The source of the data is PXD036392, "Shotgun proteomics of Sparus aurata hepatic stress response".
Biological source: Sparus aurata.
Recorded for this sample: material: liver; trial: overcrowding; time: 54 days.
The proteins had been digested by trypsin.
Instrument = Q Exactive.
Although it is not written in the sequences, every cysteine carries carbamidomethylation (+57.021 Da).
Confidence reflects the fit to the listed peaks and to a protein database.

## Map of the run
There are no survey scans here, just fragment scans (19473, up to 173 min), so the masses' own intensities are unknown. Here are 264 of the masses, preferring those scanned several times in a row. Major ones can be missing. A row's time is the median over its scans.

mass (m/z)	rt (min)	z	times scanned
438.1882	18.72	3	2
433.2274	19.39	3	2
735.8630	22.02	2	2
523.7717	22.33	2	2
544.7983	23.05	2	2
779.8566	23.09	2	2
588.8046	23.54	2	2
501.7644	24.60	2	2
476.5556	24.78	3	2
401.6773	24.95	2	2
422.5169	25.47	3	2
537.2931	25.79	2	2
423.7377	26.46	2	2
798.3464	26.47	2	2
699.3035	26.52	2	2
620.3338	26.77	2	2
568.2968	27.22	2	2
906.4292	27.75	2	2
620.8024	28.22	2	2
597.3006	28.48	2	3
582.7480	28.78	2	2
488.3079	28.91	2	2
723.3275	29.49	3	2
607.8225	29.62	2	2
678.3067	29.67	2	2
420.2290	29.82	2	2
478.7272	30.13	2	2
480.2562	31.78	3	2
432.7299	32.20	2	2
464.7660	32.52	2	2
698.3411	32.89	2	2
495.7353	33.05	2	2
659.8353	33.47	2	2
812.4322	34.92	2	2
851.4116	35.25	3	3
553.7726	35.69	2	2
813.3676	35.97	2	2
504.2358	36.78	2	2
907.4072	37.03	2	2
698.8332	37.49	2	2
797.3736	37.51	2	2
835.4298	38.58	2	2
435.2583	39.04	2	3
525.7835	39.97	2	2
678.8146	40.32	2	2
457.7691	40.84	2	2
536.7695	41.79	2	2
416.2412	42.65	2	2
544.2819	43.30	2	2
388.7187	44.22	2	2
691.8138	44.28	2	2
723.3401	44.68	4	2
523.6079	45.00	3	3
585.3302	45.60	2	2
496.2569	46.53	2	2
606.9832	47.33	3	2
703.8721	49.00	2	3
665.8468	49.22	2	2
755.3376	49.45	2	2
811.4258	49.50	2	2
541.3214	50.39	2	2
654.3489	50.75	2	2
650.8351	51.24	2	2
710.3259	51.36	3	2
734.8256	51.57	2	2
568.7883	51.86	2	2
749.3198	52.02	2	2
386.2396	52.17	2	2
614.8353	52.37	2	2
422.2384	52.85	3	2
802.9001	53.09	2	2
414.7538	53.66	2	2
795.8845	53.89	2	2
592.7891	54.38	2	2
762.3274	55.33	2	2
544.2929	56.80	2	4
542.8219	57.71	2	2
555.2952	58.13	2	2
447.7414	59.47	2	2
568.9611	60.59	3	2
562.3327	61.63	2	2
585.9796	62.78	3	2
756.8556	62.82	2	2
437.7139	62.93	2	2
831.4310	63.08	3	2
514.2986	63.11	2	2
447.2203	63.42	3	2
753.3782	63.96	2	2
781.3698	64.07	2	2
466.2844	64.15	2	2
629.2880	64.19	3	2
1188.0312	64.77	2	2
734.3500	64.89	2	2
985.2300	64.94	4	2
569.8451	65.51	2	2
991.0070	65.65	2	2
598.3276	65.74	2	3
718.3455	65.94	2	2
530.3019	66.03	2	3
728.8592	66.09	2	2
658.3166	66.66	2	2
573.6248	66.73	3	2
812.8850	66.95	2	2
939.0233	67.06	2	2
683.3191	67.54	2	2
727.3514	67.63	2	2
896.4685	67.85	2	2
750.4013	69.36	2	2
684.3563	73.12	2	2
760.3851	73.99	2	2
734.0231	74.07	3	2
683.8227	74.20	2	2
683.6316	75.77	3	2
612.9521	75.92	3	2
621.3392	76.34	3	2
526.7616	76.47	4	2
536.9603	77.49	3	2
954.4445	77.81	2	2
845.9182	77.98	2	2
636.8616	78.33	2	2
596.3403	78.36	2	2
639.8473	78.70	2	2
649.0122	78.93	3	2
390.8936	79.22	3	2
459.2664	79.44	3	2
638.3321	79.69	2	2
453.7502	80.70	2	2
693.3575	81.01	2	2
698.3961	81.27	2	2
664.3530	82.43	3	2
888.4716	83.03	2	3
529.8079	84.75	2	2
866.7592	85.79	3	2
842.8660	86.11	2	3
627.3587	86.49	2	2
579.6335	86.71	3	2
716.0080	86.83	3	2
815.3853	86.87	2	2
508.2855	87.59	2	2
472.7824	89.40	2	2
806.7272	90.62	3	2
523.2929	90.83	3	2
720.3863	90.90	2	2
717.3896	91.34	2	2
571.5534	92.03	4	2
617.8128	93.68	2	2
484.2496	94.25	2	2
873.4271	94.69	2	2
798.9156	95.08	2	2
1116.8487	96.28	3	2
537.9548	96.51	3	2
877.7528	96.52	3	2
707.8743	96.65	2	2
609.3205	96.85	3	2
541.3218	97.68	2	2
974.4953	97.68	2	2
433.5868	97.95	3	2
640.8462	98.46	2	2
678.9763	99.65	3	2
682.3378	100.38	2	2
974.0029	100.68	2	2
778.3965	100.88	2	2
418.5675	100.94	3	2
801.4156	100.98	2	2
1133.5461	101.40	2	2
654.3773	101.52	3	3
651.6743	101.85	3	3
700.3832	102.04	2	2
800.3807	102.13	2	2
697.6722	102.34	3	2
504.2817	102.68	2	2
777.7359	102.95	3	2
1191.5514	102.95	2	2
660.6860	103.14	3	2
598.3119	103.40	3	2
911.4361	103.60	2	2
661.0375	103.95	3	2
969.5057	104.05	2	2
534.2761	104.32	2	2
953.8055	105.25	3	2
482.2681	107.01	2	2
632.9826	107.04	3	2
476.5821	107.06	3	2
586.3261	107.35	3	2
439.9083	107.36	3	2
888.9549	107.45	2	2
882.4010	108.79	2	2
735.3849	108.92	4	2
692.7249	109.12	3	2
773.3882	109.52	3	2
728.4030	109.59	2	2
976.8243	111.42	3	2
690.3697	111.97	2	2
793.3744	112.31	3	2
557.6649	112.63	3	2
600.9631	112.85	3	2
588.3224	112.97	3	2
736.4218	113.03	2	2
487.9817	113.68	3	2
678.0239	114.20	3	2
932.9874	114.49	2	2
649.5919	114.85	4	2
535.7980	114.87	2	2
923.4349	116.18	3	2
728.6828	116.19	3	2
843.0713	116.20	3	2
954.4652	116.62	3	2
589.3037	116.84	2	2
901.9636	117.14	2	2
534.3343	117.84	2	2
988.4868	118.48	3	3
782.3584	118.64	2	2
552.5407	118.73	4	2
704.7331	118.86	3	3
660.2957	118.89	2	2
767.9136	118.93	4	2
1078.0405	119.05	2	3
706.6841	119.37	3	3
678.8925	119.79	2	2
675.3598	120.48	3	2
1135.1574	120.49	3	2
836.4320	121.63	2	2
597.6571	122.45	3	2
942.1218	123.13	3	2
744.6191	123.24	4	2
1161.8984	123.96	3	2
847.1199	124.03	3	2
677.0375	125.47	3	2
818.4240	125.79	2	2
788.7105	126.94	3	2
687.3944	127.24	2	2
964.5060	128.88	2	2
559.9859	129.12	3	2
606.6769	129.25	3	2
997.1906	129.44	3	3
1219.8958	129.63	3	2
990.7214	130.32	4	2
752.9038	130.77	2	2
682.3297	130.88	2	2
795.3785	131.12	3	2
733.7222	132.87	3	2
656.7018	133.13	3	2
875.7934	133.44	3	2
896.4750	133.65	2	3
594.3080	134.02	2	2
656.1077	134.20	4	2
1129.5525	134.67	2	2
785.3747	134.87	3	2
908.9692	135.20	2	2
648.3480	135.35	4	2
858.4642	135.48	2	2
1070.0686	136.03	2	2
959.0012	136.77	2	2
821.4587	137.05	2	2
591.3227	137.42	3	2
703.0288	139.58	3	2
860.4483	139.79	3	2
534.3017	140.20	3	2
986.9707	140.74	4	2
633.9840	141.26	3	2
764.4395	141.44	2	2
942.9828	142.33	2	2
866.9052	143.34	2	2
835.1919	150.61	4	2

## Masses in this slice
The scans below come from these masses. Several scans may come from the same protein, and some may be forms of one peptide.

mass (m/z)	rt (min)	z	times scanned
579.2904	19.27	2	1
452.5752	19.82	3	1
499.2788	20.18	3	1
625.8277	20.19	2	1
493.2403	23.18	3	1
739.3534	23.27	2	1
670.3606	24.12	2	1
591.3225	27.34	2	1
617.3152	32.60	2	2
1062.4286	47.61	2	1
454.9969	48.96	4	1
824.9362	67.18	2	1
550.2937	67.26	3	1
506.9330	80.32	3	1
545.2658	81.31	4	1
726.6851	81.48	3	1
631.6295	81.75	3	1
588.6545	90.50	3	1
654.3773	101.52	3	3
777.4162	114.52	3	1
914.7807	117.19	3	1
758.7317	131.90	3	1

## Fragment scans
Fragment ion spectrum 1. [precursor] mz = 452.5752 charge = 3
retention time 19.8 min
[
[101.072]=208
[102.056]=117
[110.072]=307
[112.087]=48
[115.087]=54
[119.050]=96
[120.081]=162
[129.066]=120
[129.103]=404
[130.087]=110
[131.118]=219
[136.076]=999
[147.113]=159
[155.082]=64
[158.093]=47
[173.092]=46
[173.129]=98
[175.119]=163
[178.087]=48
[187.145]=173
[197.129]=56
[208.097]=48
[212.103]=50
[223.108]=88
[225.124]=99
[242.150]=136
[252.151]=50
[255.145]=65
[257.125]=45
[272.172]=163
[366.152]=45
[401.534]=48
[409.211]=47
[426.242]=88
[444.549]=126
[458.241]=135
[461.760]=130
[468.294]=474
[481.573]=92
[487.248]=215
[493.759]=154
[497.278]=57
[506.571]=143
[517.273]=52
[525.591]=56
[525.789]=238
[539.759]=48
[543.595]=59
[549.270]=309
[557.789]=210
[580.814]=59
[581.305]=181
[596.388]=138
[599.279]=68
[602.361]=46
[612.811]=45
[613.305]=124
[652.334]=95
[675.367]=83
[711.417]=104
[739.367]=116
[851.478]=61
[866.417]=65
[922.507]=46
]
Ions assigned: y4 = 468.294; y11-NH3++ = 549.270; y11-CH4SO++ = 525.789; y11++ = 557.789; Imm-Q = 101.072; b7-CH4SO = 581.305; y1 = 175.119; y2 = 272.172; y9++ = 493.759; y5 = 596.388; b2 = 242.150; y8++ = 458.241; y9-CH4SO++ = 461.760; y12-NH3++ = 613.305; y6 = 711.417; b2-NH3 = 225.124; y8-CH4SO++ = 426.242; y2-NH3 = 255.145; y8-CH4SO = 851.478; Imm-R-NH3 = 112.087; y1-NH3 = 158.093; y9-CH4SO = 922.507; y12-H2O++ = 612.811; internal-QGA = 257.125
Sequence: IQGAAGM(ox)DKPVPR [confident, 99%]
Protein: Si:dkey-283j8.1 (A0A671X802)

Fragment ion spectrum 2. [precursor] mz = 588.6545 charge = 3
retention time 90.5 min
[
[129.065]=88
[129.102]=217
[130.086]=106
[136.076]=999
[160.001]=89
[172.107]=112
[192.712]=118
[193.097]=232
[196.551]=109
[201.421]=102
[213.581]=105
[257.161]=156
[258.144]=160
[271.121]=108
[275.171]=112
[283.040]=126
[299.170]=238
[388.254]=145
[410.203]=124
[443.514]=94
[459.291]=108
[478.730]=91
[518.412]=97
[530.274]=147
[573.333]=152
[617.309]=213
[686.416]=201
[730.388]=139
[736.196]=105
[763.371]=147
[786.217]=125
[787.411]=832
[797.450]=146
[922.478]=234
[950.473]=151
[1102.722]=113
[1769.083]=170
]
Ions assigned: Imm-Y = 136.076; b7 = 787.411; internal-LNA = 299.170; a8 = 922.478; y1-H2O = 129.102; b5 = 617.309; y6 = 686.416; y2-NH3 = 258.144; y2-H2O = 257.161; y5 = 573.333; b8 = 950.473; b4 = 530.274; y7-NH3 = 797.450; y3 = 388.254; b6 = 730.388; y2 = 275.171; b2-NH3 = 271.121; y4 = 459.291; y1-NH3 = 130.086
Sequence: MRIESLGYQLNALQK [confident, 99%]
Protein: Lamin B2 (LMNB2, A0A671Y0Q6)

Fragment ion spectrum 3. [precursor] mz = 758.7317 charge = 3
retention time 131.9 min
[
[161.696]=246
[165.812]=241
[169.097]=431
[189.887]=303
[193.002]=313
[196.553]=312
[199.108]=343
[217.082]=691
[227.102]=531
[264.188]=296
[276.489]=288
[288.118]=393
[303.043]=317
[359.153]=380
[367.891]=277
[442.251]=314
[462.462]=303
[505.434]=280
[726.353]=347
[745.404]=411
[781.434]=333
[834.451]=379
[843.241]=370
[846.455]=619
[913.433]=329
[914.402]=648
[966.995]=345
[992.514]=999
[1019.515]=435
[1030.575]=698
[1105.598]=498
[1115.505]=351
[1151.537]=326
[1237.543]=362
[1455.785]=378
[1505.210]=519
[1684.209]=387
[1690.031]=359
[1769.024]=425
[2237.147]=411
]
Ions assigned: y10 = 1030.575; b2 = 217.082; y8 = 846.455; y7 = 745.404; b3 = 288.118; b4 = 359.153
Sequence: SEAALSTALSQNAALTAELADVK [fairly confident, 90%]
Protein: Lamin B2 (LMNB2, A0A671Y0Q6)

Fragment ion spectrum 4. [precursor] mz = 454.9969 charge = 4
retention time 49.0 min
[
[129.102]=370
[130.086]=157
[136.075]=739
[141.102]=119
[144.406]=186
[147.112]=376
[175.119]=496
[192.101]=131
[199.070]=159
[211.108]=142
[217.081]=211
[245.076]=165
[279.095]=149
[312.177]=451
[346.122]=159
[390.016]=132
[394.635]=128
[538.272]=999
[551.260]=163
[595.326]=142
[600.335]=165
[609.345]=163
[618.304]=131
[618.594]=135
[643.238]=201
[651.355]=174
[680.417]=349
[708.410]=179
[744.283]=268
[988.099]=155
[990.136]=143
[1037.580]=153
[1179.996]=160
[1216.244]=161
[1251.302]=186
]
Ions assigned: y4 = 538.272; y1 = 175.119; y2 = 312.177; a6 = 680.417; b6 = 708.410; y5 = 651.355; b5 = 609.345; internal-TDE = 346.122; b9 = 1037.580; b2-NH3 = 211.108
Sequence: LNRPQVITDELPEHR [confident, 99%]
Protein: Adipocyte plasma membrane-associated protein (APMAP, A0A671Y6K2)

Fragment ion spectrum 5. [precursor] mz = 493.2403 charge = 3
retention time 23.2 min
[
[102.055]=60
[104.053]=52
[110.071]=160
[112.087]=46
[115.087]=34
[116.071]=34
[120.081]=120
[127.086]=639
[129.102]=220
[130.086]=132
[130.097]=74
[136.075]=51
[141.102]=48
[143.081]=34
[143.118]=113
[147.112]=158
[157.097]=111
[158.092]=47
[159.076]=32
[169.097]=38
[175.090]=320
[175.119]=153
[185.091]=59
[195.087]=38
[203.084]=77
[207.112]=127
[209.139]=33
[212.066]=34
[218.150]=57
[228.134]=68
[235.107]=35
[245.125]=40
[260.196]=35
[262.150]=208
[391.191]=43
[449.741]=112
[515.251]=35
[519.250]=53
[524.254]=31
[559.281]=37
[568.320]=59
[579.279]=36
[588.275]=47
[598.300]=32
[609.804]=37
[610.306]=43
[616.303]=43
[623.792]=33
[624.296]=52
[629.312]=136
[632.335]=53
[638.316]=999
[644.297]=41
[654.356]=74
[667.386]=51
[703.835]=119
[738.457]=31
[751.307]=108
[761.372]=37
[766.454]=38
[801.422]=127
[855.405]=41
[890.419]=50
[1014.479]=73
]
Ions assigned: y11++ = 638.316; a2 = 175.090; y2 = 262.150; y1 = 175.119; y11-H2O++ = 629.312; y12++ = 703.835; b2 = 203.084; Imm-E = 102.055; y5 = 632.335; y4 = 519.250; Imm-M = 104.053; y7 = 890.419; y1-NH3 = 158.092; Imm-R-NH3 = 112.087; y3 = 391.191; y10++ isotope = 610.306; y2-NH3 = 245.125; y9++ = 559.281; y6 = 761.372; y10++ = 609.804; y8-NH3++ = 515.251; internal-GT = 159.076
Sequence: AMGTAREELQESR [confident, 99%]
Protein: Lamin B2 (LMNB2, A0A671Y0Q6)

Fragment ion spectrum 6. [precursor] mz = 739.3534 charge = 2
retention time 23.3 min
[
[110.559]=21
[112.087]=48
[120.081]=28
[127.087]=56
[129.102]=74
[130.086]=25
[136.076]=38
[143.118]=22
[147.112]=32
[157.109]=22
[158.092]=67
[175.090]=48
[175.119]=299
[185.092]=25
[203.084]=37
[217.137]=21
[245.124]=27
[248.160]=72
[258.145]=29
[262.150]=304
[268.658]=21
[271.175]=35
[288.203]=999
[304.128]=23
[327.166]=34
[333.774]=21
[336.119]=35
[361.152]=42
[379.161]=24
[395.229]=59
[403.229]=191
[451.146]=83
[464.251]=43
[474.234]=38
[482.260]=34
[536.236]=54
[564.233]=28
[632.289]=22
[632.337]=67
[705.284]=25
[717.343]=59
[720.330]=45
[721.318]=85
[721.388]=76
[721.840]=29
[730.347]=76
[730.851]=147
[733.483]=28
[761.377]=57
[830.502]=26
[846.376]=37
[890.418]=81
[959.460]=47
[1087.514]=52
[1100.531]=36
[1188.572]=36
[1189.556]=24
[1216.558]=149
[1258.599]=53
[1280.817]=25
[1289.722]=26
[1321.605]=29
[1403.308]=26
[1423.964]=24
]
The same neutral mass as scan 5, in a different charge state and at about the same time. Recurring here: scan 5's b2, y1, y2, y5, y6 and y7.
Ions assigned: y2 = 262.150; y1 = 175.119; b11 = 1216.558; y7 = 890.418; precursor-H2O++ = 730.347; y1-NH3 = 158.092; y5 = 632.337; y6 = 761.377; y11-NH3 = 1258.599; b10 = 1087.514; Imm-R-NH3 = 112.087; a2 = 175.090; b9 = 959.460; b4 = 361.152; b8 = 846.376; b2 = 203.084; y9-NH3 = 1100.531; a11 = 1188.572; y2-NH3 = 245.124; y1-H2O = 157.109
Sequence: AMGTAREELQESR [confident, 99%]
Protein: Lamin B2 (LMNB2, A0A671Y0Q6)

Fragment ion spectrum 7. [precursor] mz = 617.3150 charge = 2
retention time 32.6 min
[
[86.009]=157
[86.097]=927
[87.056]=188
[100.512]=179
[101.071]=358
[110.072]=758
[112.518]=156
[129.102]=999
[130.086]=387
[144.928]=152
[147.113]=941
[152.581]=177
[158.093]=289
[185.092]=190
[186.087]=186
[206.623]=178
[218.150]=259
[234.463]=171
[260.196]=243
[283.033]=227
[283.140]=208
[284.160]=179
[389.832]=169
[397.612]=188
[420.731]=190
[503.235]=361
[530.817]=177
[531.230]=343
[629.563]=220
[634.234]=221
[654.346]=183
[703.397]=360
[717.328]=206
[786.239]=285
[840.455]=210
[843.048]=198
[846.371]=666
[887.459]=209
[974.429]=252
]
Ions assigned: y1-H2O = 129.102; y1 = 147.113; Imm-L/I = 86.097; Imm-H = 110.072; b8 = 846.371; y1-NH3 = 130.086; a5 = 503.235; y6 = 703.397; Imm-Q = 101.071; b5 = 531.230; internal-GQ-CO = 158.093; b9 = 974.429; y2 = 260.196; y7 = 840.455; internal-PGQ = 283.140; b7 = 717.328; y7++ = 420.731; internal-GQ = 186.087
Sequence: (pyro)-QPGQHSVEQLK [confident, 99%]
Protein: Carnitine O-palmitoyltransferase 2, mitochondrial (CPT2, A0A671UYL3)

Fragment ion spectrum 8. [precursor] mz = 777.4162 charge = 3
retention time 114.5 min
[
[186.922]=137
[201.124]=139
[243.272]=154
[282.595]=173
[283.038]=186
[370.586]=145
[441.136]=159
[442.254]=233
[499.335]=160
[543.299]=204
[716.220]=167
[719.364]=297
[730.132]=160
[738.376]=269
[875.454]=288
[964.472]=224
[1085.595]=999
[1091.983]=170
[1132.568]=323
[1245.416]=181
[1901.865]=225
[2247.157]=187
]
Ions assigned: y10 = 1085.595; b11 = 1132.568; y6 = 719.364; y8 = 875.454; b7 = 738.376; b9 = 964.472; y10++ = 543.299; internal-LS = 201.124
Sequence: HILSDATPEPALPLGVLTSENR [fairly confident, 90%]
Protein: Carnitine O-palmitoyltransferase 2, mitochondrial (CPT2, A0A671UYL3)

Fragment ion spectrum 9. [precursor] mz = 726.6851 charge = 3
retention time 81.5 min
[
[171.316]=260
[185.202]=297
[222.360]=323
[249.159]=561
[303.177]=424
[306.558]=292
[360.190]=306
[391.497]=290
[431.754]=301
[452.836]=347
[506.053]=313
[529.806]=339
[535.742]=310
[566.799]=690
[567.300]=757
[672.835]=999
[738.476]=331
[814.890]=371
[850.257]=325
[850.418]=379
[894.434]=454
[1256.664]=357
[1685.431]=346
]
Ions assigned: y12++ = 672.835; y10++ isotope = 567.300; y10++ = 566.799; a2 = 249.159; y15++ = 850.418; y14++ = 814.890
Sequence: LYDSAFHPDTGDRMNLIGR [tentative, 60%]; else anything else [tentative, 40%]
Protein: Sidoreflexin (SFXN2, A0A671XAI1), if the peptide is right

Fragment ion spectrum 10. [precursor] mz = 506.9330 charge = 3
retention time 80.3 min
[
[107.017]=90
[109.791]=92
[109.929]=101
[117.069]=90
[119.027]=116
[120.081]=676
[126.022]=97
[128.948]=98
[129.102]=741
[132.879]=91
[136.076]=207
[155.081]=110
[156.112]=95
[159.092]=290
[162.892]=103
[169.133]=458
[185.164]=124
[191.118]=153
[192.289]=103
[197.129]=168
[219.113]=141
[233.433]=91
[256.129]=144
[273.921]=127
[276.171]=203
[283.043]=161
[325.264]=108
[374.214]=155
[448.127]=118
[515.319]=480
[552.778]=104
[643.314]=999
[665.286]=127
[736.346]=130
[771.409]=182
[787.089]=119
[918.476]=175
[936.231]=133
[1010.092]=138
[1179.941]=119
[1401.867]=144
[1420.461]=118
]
Ions assigned: y6 = 643.314; Imm-F = 120.081; Imm-W = 159.092; y7 = 771.409; y8 = 918.476; y3 = 374.214; a2 = 191.118; b2 = 219.113; y9++ = 552.778
Sequence: FAPVWFKPGDAQR [confident, 99%]
Protein: Peptidase M20 domain containing 1, tandem duplicate 2 (pm20d1.2, A0A671V7J0)

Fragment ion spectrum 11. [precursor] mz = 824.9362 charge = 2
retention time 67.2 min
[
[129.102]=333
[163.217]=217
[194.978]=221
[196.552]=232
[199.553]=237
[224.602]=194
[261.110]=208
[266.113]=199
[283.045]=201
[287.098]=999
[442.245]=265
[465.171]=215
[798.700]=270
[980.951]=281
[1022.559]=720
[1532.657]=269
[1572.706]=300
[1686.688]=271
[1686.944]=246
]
Ions assigned: b3 = 287.098; y9 = 1022.559; y1-H2O = 129.102
Sequence: DGNLVQPAEIQSHLK [tentative, 60%]; else anything else [tentative, 40%]
Protein: Carnitine O-palmitoyltransferase 2, mitochondrial (CPT2, A0A671UYL3), if the peptide is right

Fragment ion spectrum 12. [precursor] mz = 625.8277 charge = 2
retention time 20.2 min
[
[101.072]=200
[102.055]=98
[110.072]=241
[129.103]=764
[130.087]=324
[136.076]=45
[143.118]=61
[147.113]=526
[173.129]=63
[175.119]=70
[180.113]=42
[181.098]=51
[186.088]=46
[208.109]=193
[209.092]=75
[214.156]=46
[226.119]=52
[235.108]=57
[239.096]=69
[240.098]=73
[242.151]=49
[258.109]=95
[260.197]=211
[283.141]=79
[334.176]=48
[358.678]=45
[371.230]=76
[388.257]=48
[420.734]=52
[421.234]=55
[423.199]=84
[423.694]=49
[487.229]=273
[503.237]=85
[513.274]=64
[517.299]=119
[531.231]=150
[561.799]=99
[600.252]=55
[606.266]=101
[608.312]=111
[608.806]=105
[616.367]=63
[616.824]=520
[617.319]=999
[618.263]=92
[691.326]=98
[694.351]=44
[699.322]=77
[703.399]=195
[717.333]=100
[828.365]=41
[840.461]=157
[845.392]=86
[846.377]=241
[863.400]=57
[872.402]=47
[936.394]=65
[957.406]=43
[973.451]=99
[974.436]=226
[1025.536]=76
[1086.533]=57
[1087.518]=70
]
Against scan 7, this peptide measures about 17.03 Da heavier. Shared peaks include that scan's y1, y2, y6, y7 and y7++. Shifted by that mass: that scan's b8 to 863.400.
Ions assigned: precursor-NH3++ = 617.319; y1-H2O = 129.103; y1 = 147.113; precursor-H2O++ = 616.824; y1-NH3 = 130.087; b9-H2O++ = 487.229; b8-NH3 = 846.377; Imm-H = 110.072; b9-NH3 = 974.436; y2 = 260.197; a1 = 101.072; y6 = 703.399; b2-H2O = 208.109; y7 = 840.461; b5-NH3 = 531.231; y4 = 517.299; b7-NH3 = 717.333; b9-H2O = 973.451; y10++ = 561.799; Imm-E = 102.055; internal-EQ = 258.109; b6-NH3 = 618.263; b8-H2O = 845.392; b8-H2O++ = 423.199; b3 = 283.141; y9 = 1025.536; y3-NH3 = 371.230; b2-NH3 = 209.092; internal-EQ-H2O = 240.098; b10-NH3 = 1087.518; y9++ = 513.274; y5 = 616.367; b8 = 863.400; b10-H2O = 1086.533; y7++ isotope = 421.234; y7++ = 420.734; b2 = 226.119; internal-QL = 242.151; b8-NH3++ = 423.694; y3 = 388.257; internal-GQ = 186.088; internal-QL-CO = 214.156; b7-H2O++ = 358.678
Sequence: QPGQHSVEQLK [confident, 99%]
Protein: Carnitine O-palmitoyltransferase 2, mitochondrial (CPT2, A0A671UYL3)

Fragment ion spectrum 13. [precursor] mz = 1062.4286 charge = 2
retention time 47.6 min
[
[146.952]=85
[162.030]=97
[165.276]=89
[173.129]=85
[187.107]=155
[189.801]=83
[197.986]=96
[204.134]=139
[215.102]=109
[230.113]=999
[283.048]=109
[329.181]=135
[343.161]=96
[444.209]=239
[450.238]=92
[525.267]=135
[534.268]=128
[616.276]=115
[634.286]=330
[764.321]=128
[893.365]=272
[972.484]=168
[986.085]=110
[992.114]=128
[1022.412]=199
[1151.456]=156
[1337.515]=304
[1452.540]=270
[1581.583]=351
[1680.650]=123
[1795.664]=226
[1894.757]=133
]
Ions assigned: b2 = 230.113; y14 = 1581.583; y12 = 1337.515; y8 = 893.365; y13 = 1452.540; b4 = 444.209; y16 = 1795.664; y9 = 1022.412; y10 = 1151.456; y2-NH3 = 187.107; y2 = 204.134; b3 = 329.181; b5-H2O = 525.267; y17 = 1894.757; y7 = 764.321; y5 = 534.268; y15 = 1680.650; internal-VD = 215.102; internal-QVD = 343.161
Sequence: TQVDVEN(deam)GEEEEDDAQMGK [confident, 99%]
Protein: Lamin B2 (LMNB2, A0A671Y0Q6)

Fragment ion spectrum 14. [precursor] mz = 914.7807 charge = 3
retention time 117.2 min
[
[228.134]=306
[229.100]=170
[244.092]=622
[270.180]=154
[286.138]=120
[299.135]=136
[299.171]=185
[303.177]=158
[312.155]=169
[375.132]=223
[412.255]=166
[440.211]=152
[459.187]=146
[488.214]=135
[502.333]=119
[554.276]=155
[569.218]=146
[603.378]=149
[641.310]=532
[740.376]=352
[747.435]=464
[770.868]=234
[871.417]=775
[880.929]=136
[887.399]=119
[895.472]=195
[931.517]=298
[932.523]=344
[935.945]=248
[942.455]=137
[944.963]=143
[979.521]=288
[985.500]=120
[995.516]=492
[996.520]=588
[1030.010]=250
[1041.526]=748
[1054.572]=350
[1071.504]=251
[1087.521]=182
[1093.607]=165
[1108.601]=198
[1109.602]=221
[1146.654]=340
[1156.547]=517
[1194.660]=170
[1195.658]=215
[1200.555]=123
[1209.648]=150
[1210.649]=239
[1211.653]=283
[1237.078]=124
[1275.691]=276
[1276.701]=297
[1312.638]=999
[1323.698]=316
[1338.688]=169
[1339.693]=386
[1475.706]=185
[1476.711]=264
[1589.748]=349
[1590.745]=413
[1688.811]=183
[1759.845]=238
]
Ions assigned: y13 = 1312.638; y8 = 871.417; y10 = 1041.526; y6 = 641.310; y11 = 1156.547; y15 isotope = 1590.745; y7 = 740.376; y15 = 1589.748; y14 isotope = 1476.711; y18-NH3++ = 935.945; y17 = 1759.845; internal-AVQ = 299.171; y14 = 1475.706; y16 = 1688.811; y6-H2O++ = 312.155; y3 = 303.177; y5 = 554.276; b3 = 270.180; y24++ = 1237.078; internal-DAV = 286.138
Sequence: GVLNGEDAVQAVNYGVDGIMVSNHGAR [confident, 99%]
Protein: (S)-2-hydroxy-acid oxidase (hao1, A0A671VAE1)
Looks chimeric with: GGEMIETLTM(ox)GSTTLIR, charge 2, m/z 913.46; its peaks: b3 = 244.092; b4 = 375.132; b5 = 488.214; y4 = 502.333; y5 = 603.378; y7 = 747.435; y9 = 995.516; y10 = 1108.601; y11 = 1209.648; y12 = 1338.688

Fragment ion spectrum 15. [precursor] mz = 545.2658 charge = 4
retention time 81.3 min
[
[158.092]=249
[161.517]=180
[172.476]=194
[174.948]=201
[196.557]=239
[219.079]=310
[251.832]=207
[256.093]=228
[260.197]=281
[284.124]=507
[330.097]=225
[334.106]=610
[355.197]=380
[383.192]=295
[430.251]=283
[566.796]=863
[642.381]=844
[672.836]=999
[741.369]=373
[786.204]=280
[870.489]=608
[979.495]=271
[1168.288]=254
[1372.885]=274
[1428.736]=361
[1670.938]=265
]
Ions assigned: y12++ = 672.836; y10++ = 566.796; y13++ = 741.369; y7++ = 430.251; y1-NH3 = 158.092
Sequence: LYDSAFHPDTGDRMNLIGR [tentative, 60%]; else anything else [tentative, 40%]
Protein: Sidoreflexin (SFXN2, A0A671XAI1), if the peptide is right

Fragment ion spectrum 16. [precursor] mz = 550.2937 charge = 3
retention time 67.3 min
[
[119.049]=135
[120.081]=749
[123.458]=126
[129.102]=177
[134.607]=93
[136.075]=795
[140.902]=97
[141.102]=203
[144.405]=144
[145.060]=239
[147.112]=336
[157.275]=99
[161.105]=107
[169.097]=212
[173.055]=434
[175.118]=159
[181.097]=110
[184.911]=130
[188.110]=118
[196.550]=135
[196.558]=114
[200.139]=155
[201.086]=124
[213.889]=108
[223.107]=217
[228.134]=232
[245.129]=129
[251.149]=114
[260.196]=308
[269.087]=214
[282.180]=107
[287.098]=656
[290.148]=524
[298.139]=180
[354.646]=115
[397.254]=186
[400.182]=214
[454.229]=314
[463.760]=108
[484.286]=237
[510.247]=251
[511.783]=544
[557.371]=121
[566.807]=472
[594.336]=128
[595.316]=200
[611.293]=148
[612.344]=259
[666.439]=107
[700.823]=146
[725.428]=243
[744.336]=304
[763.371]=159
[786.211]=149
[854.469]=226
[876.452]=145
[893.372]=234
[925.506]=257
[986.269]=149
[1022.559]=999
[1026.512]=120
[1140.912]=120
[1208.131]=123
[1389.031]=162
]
Ions assigned: y9 = 1022.559; b3 = 287.098; y9++ = 511.783; y10-H2O++ = 566.807; b2 = 173.055; y1 = 147.112; y2 = 260.196; y5 = 612.344; y8 = 925.506; y6 = 725.428; a2 = 145.060; y4 = 484.286; internal-NL = 228.134; y7 = 854.469; b3-H2O = 269.087; b4 = 400.182; internal-PA = 169.097; internal-PA-CO = 141.102; y5-NH3 = 595.316; y3 = 397.254; internal-PAE = 298.139; y1-H2O = 129.102; internal-NL-CO = 200.139; y5-H2O = 594.336; internal-AE = 201.086; internal-HL = 251.149
Sequence: DGNLVQPAEIQSHLK [confident, 99%]
Protein: Carnitine O-palmitoyltransferase 2, mitochondrial (CPT2, A0A671UYL3)

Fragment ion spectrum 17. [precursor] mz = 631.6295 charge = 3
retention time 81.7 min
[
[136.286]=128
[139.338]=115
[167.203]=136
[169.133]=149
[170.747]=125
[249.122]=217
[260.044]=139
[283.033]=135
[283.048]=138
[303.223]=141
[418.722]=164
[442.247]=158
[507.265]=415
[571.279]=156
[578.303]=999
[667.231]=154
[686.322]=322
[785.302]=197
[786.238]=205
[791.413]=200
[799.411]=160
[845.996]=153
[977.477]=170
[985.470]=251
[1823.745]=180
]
Ions assigned: y5 = 578.303; y4 = 507.265; y7 = 791.413; b8-H2O = 785.302; y9 = 977.477
Sequence: SGADEQNTLADNVAAFNR [tentative, 60%]; else anything else [tentative, 40%]
Protein: (S)-2-hydroxy-acid oxidase (hao1, A0A671VAE1), if the peptide is right

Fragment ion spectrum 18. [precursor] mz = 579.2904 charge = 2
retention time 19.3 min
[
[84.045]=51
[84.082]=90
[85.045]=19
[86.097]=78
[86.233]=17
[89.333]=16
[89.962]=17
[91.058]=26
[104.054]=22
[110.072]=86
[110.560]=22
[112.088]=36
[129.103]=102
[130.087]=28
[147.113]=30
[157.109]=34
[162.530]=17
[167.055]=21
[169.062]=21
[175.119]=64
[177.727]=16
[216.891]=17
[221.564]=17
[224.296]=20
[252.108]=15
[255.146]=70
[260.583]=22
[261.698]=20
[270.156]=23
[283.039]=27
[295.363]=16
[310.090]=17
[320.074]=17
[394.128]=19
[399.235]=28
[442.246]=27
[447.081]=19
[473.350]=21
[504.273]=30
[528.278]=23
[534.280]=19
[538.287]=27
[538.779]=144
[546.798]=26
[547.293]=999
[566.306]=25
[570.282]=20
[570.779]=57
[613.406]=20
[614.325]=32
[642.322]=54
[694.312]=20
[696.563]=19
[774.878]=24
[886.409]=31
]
Ions assigned: precursor-CH4SO++ = 547.293; Imm-L/I = 86.097; y2-NH3 = 255.146; y1 = 175.119; precursor-NH3++ = 570.779; b5 = 642.322; Imm-E-H2O = 84.045; Imm-R-NH3 = 112.088; y1-H2O = 157.109; a5 = 614.325; b7 = 886.409; b3 = 399.235; y5-CH4SO = 566.306; b4 = 528.278; Imm-M = 104.054; precursor-H2O++ = 570.282
Sequence: RLEENPM(ox)PR [confident, 99%]
Protein: Peptidase M20 domain containing 1, tandem duplicate 2 (pm20d1.2, A0A671V7J0)

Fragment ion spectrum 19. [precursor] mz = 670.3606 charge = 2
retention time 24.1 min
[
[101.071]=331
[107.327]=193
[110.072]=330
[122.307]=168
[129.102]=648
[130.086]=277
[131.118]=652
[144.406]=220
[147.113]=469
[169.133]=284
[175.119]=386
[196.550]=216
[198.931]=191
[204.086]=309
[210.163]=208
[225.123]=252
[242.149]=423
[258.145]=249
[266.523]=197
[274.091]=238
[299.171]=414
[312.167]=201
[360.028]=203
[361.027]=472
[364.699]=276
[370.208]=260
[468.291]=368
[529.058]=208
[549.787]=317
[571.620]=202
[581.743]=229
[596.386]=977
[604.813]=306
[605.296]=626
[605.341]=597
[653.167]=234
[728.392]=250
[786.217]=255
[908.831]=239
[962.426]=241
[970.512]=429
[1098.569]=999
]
Against scan 1, this peptide measures about 16.00 Da lighter. Shared peaks include that scan's b2, y1, y4 and y5. Moved by the same mass, divided by the ion's charge: scan 1's y11++ to 549.787.
Ions assigned: y11 = 1098.569; y5 = 596.386; y9 = 970.512; b2 = 242.149; b3 = 299.171; y1 = 175.119; y4 = 468.291; Imm-Q = 101.071; y11++ = 549.787; y12-H2O++ = 604.813; b4 = 370.208; b2-NH3 = 225.123
Sequence: IQGAAGMDKPVPR [confident, 99%]
Protein: Si:dkey-283j8.1 (A0A671X802)

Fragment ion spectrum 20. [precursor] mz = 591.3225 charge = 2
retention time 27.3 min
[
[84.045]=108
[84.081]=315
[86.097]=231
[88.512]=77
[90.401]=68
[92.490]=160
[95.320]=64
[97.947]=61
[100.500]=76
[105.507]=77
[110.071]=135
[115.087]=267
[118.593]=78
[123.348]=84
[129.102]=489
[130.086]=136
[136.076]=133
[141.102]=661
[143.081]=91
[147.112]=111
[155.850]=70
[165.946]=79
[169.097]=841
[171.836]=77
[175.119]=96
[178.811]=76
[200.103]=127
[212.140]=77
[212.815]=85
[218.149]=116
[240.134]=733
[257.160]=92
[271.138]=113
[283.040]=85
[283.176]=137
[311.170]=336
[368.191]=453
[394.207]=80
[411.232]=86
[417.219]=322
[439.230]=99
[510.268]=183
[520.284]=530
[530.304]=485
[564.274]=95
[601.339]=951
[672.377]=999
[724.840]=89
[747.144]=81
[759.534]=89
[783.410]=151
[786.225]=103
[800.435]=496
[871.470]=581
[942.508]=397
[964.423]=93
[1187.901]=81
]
Ions assigned: y7 = 672.377; y6 = 601.339; internal-AP = 169.097; b3 = 240.134; internal-AP-CO = 141.102; y9 = 871.470; y11++ = 520.284; y8 = 800.435; y5 = 530.304; internal-PAAQ = 368.191; y10 = 942.508; b4 = 311.170; y4 = 417.219; a2 = 115.087; Imm-L/I = 86.097; b6 = 510.268; y8-NH3 = 783.410; a4 = 283.176; internal-AQ = 200.103; internal-AAQ = 271.138; Imm-Q-NH3 = 84.045; internal-PAAQA = 439.230; y1 = 175.119; b7-NH3 = 564.274; b2 = 143.081; a3 = 212.140
Sequence: AAPAAQAALANGR [confident, 99%]
Protein: ATP synthase subunit beta (ATP5F1B, A0A671YXY2)

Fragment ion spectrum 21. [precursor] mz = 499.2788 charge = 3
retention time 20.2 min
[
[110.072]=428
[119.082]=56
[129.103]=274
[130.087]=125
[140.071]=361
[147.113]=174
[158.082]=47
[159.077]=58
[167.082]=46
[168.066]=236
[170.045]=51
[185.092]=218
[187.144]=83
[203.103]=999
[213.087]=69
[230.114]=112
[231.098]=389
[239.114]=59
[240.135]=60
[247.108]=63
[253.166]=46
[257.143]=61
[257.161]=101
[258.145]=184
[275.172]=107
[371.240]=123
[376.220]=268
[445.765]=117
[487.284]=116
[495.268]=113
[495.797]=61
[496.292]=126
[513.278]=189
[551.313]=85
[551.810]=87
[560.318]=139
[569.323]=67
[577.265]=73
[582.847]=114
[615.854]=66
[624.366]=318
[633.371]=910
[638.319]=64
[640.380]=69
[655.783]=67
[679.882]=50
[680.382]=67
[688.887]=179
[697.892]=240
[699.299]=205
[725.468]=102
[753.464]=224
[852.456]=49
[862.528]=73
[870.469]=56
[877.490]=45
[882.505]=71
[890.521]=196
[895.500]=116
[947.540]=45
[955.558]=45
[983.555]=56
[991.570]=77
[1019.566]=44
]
Ions assigned: a2 = 203.103; y11++ = 633.371; Imm-H = 110.072; b2 = 231.098; y11-H2O++ = 624.366; y1-H2O = 129.103; y3 = 376.220; y12++ = 697.892; y4 = 513.278; y2-NH3 = 258.145; y12-H2O++ = 688.887; y1 = 147.113; y1-NH3 = 130.087; internal-TIR = 371.240; y8 = 895.500; y10++ = 582.847; y4-H2O = 495.268; internal-TQ = 230.114; y2 = 275.172; y2-H2O = 257.161; b10-H2O++ = 551.810; b2-H2O = 213.087; y4++ = 257.143; internal-HT = 239.114; b9 = 983.555; b8 = 870.469; b8-H2O = 852.456; a9 = 955.558; y8-H2O = 877.490
Sequence: TETIRPATIHTQK [confident, 99%]
Protein: Carnitine O-palmitoyltransferase 2, mitochondrial (CPT2, A0A671UYL3)

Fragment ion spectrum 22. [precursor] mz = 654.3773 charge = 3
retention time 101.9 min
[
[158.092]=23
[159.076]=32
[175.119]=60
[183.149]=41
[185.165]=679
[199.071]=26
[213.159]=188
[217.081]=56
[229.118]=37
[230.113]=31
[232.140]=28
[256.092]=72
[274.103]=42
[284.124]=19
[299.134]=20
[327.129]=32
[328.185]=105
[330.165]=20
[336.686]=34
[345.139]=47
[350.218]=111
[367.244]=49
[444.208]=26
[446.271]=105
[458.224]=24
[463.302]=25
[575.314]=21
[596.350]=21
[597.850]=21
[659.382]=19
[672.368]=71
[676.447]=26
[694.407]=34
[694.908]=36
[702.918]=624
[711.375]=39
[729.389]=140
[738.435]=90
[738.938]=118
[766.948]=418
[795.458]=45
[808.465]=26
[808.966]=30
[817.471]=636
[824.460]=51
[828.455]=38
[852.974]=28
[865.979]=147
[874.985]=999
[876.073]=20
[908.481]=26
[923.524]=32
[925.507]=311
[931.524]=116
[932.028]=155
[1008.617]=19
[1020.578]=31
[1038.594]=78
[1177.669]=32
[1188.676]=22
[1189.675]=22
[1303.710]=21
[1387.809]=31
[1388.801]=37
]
Ions assigned: y17++ = 874.985; a2 = 185.165; y16++ = 817.471; y13++ = 702.918; y15++ = 766.948; y9 = 925.507; b2 = 213.159; y18++ isotope = 932.028; y17-H2O++ = 865.979; y7 = 729.389; y14++ isotope = 738.938; y18++ = 931.524; b3 = 328.185; y4 = 446.271; y14++ = 738.435; y10 = 1038.594; internal-DTG-H2O = 256.092; y6 = 672.368; y1 = 175.119; internal-DT = 217.081; internal-PIR = 367.244; internal-DTGA = 345.139; internal-DTG = 274.103; y7-H2O = 711.375; y8 = 828.455; y13-NH3 isotope = 1388.801; internal-LD = 229.118; y13-NH3++ isotope = 694.908; y13-NH3++ = 694.407; y6++ = 336.686; internal-TG = 159.076; y11-NH3 = 1177.669; b9 = 923.524; internal-TGA = 230.113; y13-NH3 = 1387.809; y10-H2O = 1020.578; y16-H2O++ isotope = 808.966; y2 = 232.140; internal-PIRIPV = 676.447; internal-DT-H2O = 199.071; y9-NH3 = 908.481; y16-H2O++ = 808.465; y1-NH3 = 158.092; y5 = 575.314; y11++ = 597.850; internal-LDT = 330.165; internal-GPE = 284.124
Sequence: VLDTGAPIRIPVGPETLGR [confident, 99%]
Protein: ATP synthase subunit beta (ATP5F1B, A0A671YXY2)

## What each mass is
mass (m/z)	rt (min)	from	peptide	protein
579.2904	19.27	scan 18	RLEENPM(ox)PR	pm20d1.2
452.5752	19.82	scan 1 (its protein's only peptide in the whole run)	IQGAAGM(ox)DKPVPR	Si:dkey-283j8.1 (A0A671X802) (rests on one peptide)
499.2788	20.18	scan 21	TETIRPATIHTQK	CPT2
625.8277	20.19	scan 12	QPGQHSVEQLK	CPT2
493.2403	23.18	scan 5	AMGTAREELQESR	LMNB2
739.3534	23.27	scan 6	AMGTAREELQESR	LMNB2
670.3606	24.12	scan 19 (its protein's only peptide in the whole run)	IQGAAGMDKPVPR	Si:dkey-283j8.1 (A0A671X802) (rests on one peptide)
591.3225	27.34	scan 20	AAPAAQAALANGR	ATP5F1B
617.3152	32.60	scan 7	(pyro)-QPGQHSVEQLK	CPT2
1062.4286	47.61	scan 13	TQVDVEN(deam)GEEEEDDAQMGK	LMNB2
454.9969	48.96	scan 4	LNRPQVITDELPEHR	APMAP
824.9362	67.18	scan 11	DGNLVQPAEIQSHLK (uncertain)	CPT2, if the peptide is right
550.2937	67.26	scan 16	DGNLVQPAEIQSHLK	CPT2
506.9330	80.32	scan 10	FAPVWFKPGDAQR	pm20d1.2
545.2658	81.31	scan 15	LYDSAFHPDTGDRMNLIGR (uncertain)	SFXN2, if the peptide is right
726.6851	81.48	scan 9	LYDSAFHPDTGDRMNLIGR (uncertain)	SFXN2, if the peptide is right
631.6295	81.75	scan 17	SGADEQNTLADNVAAFNR (uncertain)	hao1, if the peptide is right
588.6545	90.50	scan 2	MRIESLGYQLNALQK	LMNB2
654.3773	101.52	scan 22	VLDTGAPIRIPVGPETLGR	ATP5F1B
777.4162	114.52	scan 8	HILSDATPEPALPLGVLTSENR	CPT2
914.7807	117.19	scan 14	GVLNGEDAVQAVNYGVDGIMVSNHGAR	hao1
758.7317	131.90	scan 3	SEAALSTALSQNAALTAELADVK	LMNB2

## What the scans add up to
- Scans 2, 3, 5, 6 and 13: 4 peptides of Lamin B2 (LMNB2, A0A671Y0Q6). These scans cover residues 142-164, 282-309 and 547-565 of its 574 residues.
- Scans 7, 8, 12, 16 and 21: 4 peptides of Carnitine O-palmitoyltransferase 2, mitochondrial (CPT2, A0A671UYL3). These scans cover residues 270-306, 509-521 and 529-539 of its 667 residues. Scan 11 may belong here too.
- Scans 10 and 18: 2 peptides of Peptidase M20 domain containing 1, tandem duplicate 2 (pm20d1.2, A0A671V7J0). These scans cover residues 331-339 and 504-516 of its 558 residues.
- Scans 20 and 22: 2 peptides of ATP synthase subunit beta (ATP5F1B, A0A671YXY2). These scans cover residues 63-75 and 138-156 of its 541 residues.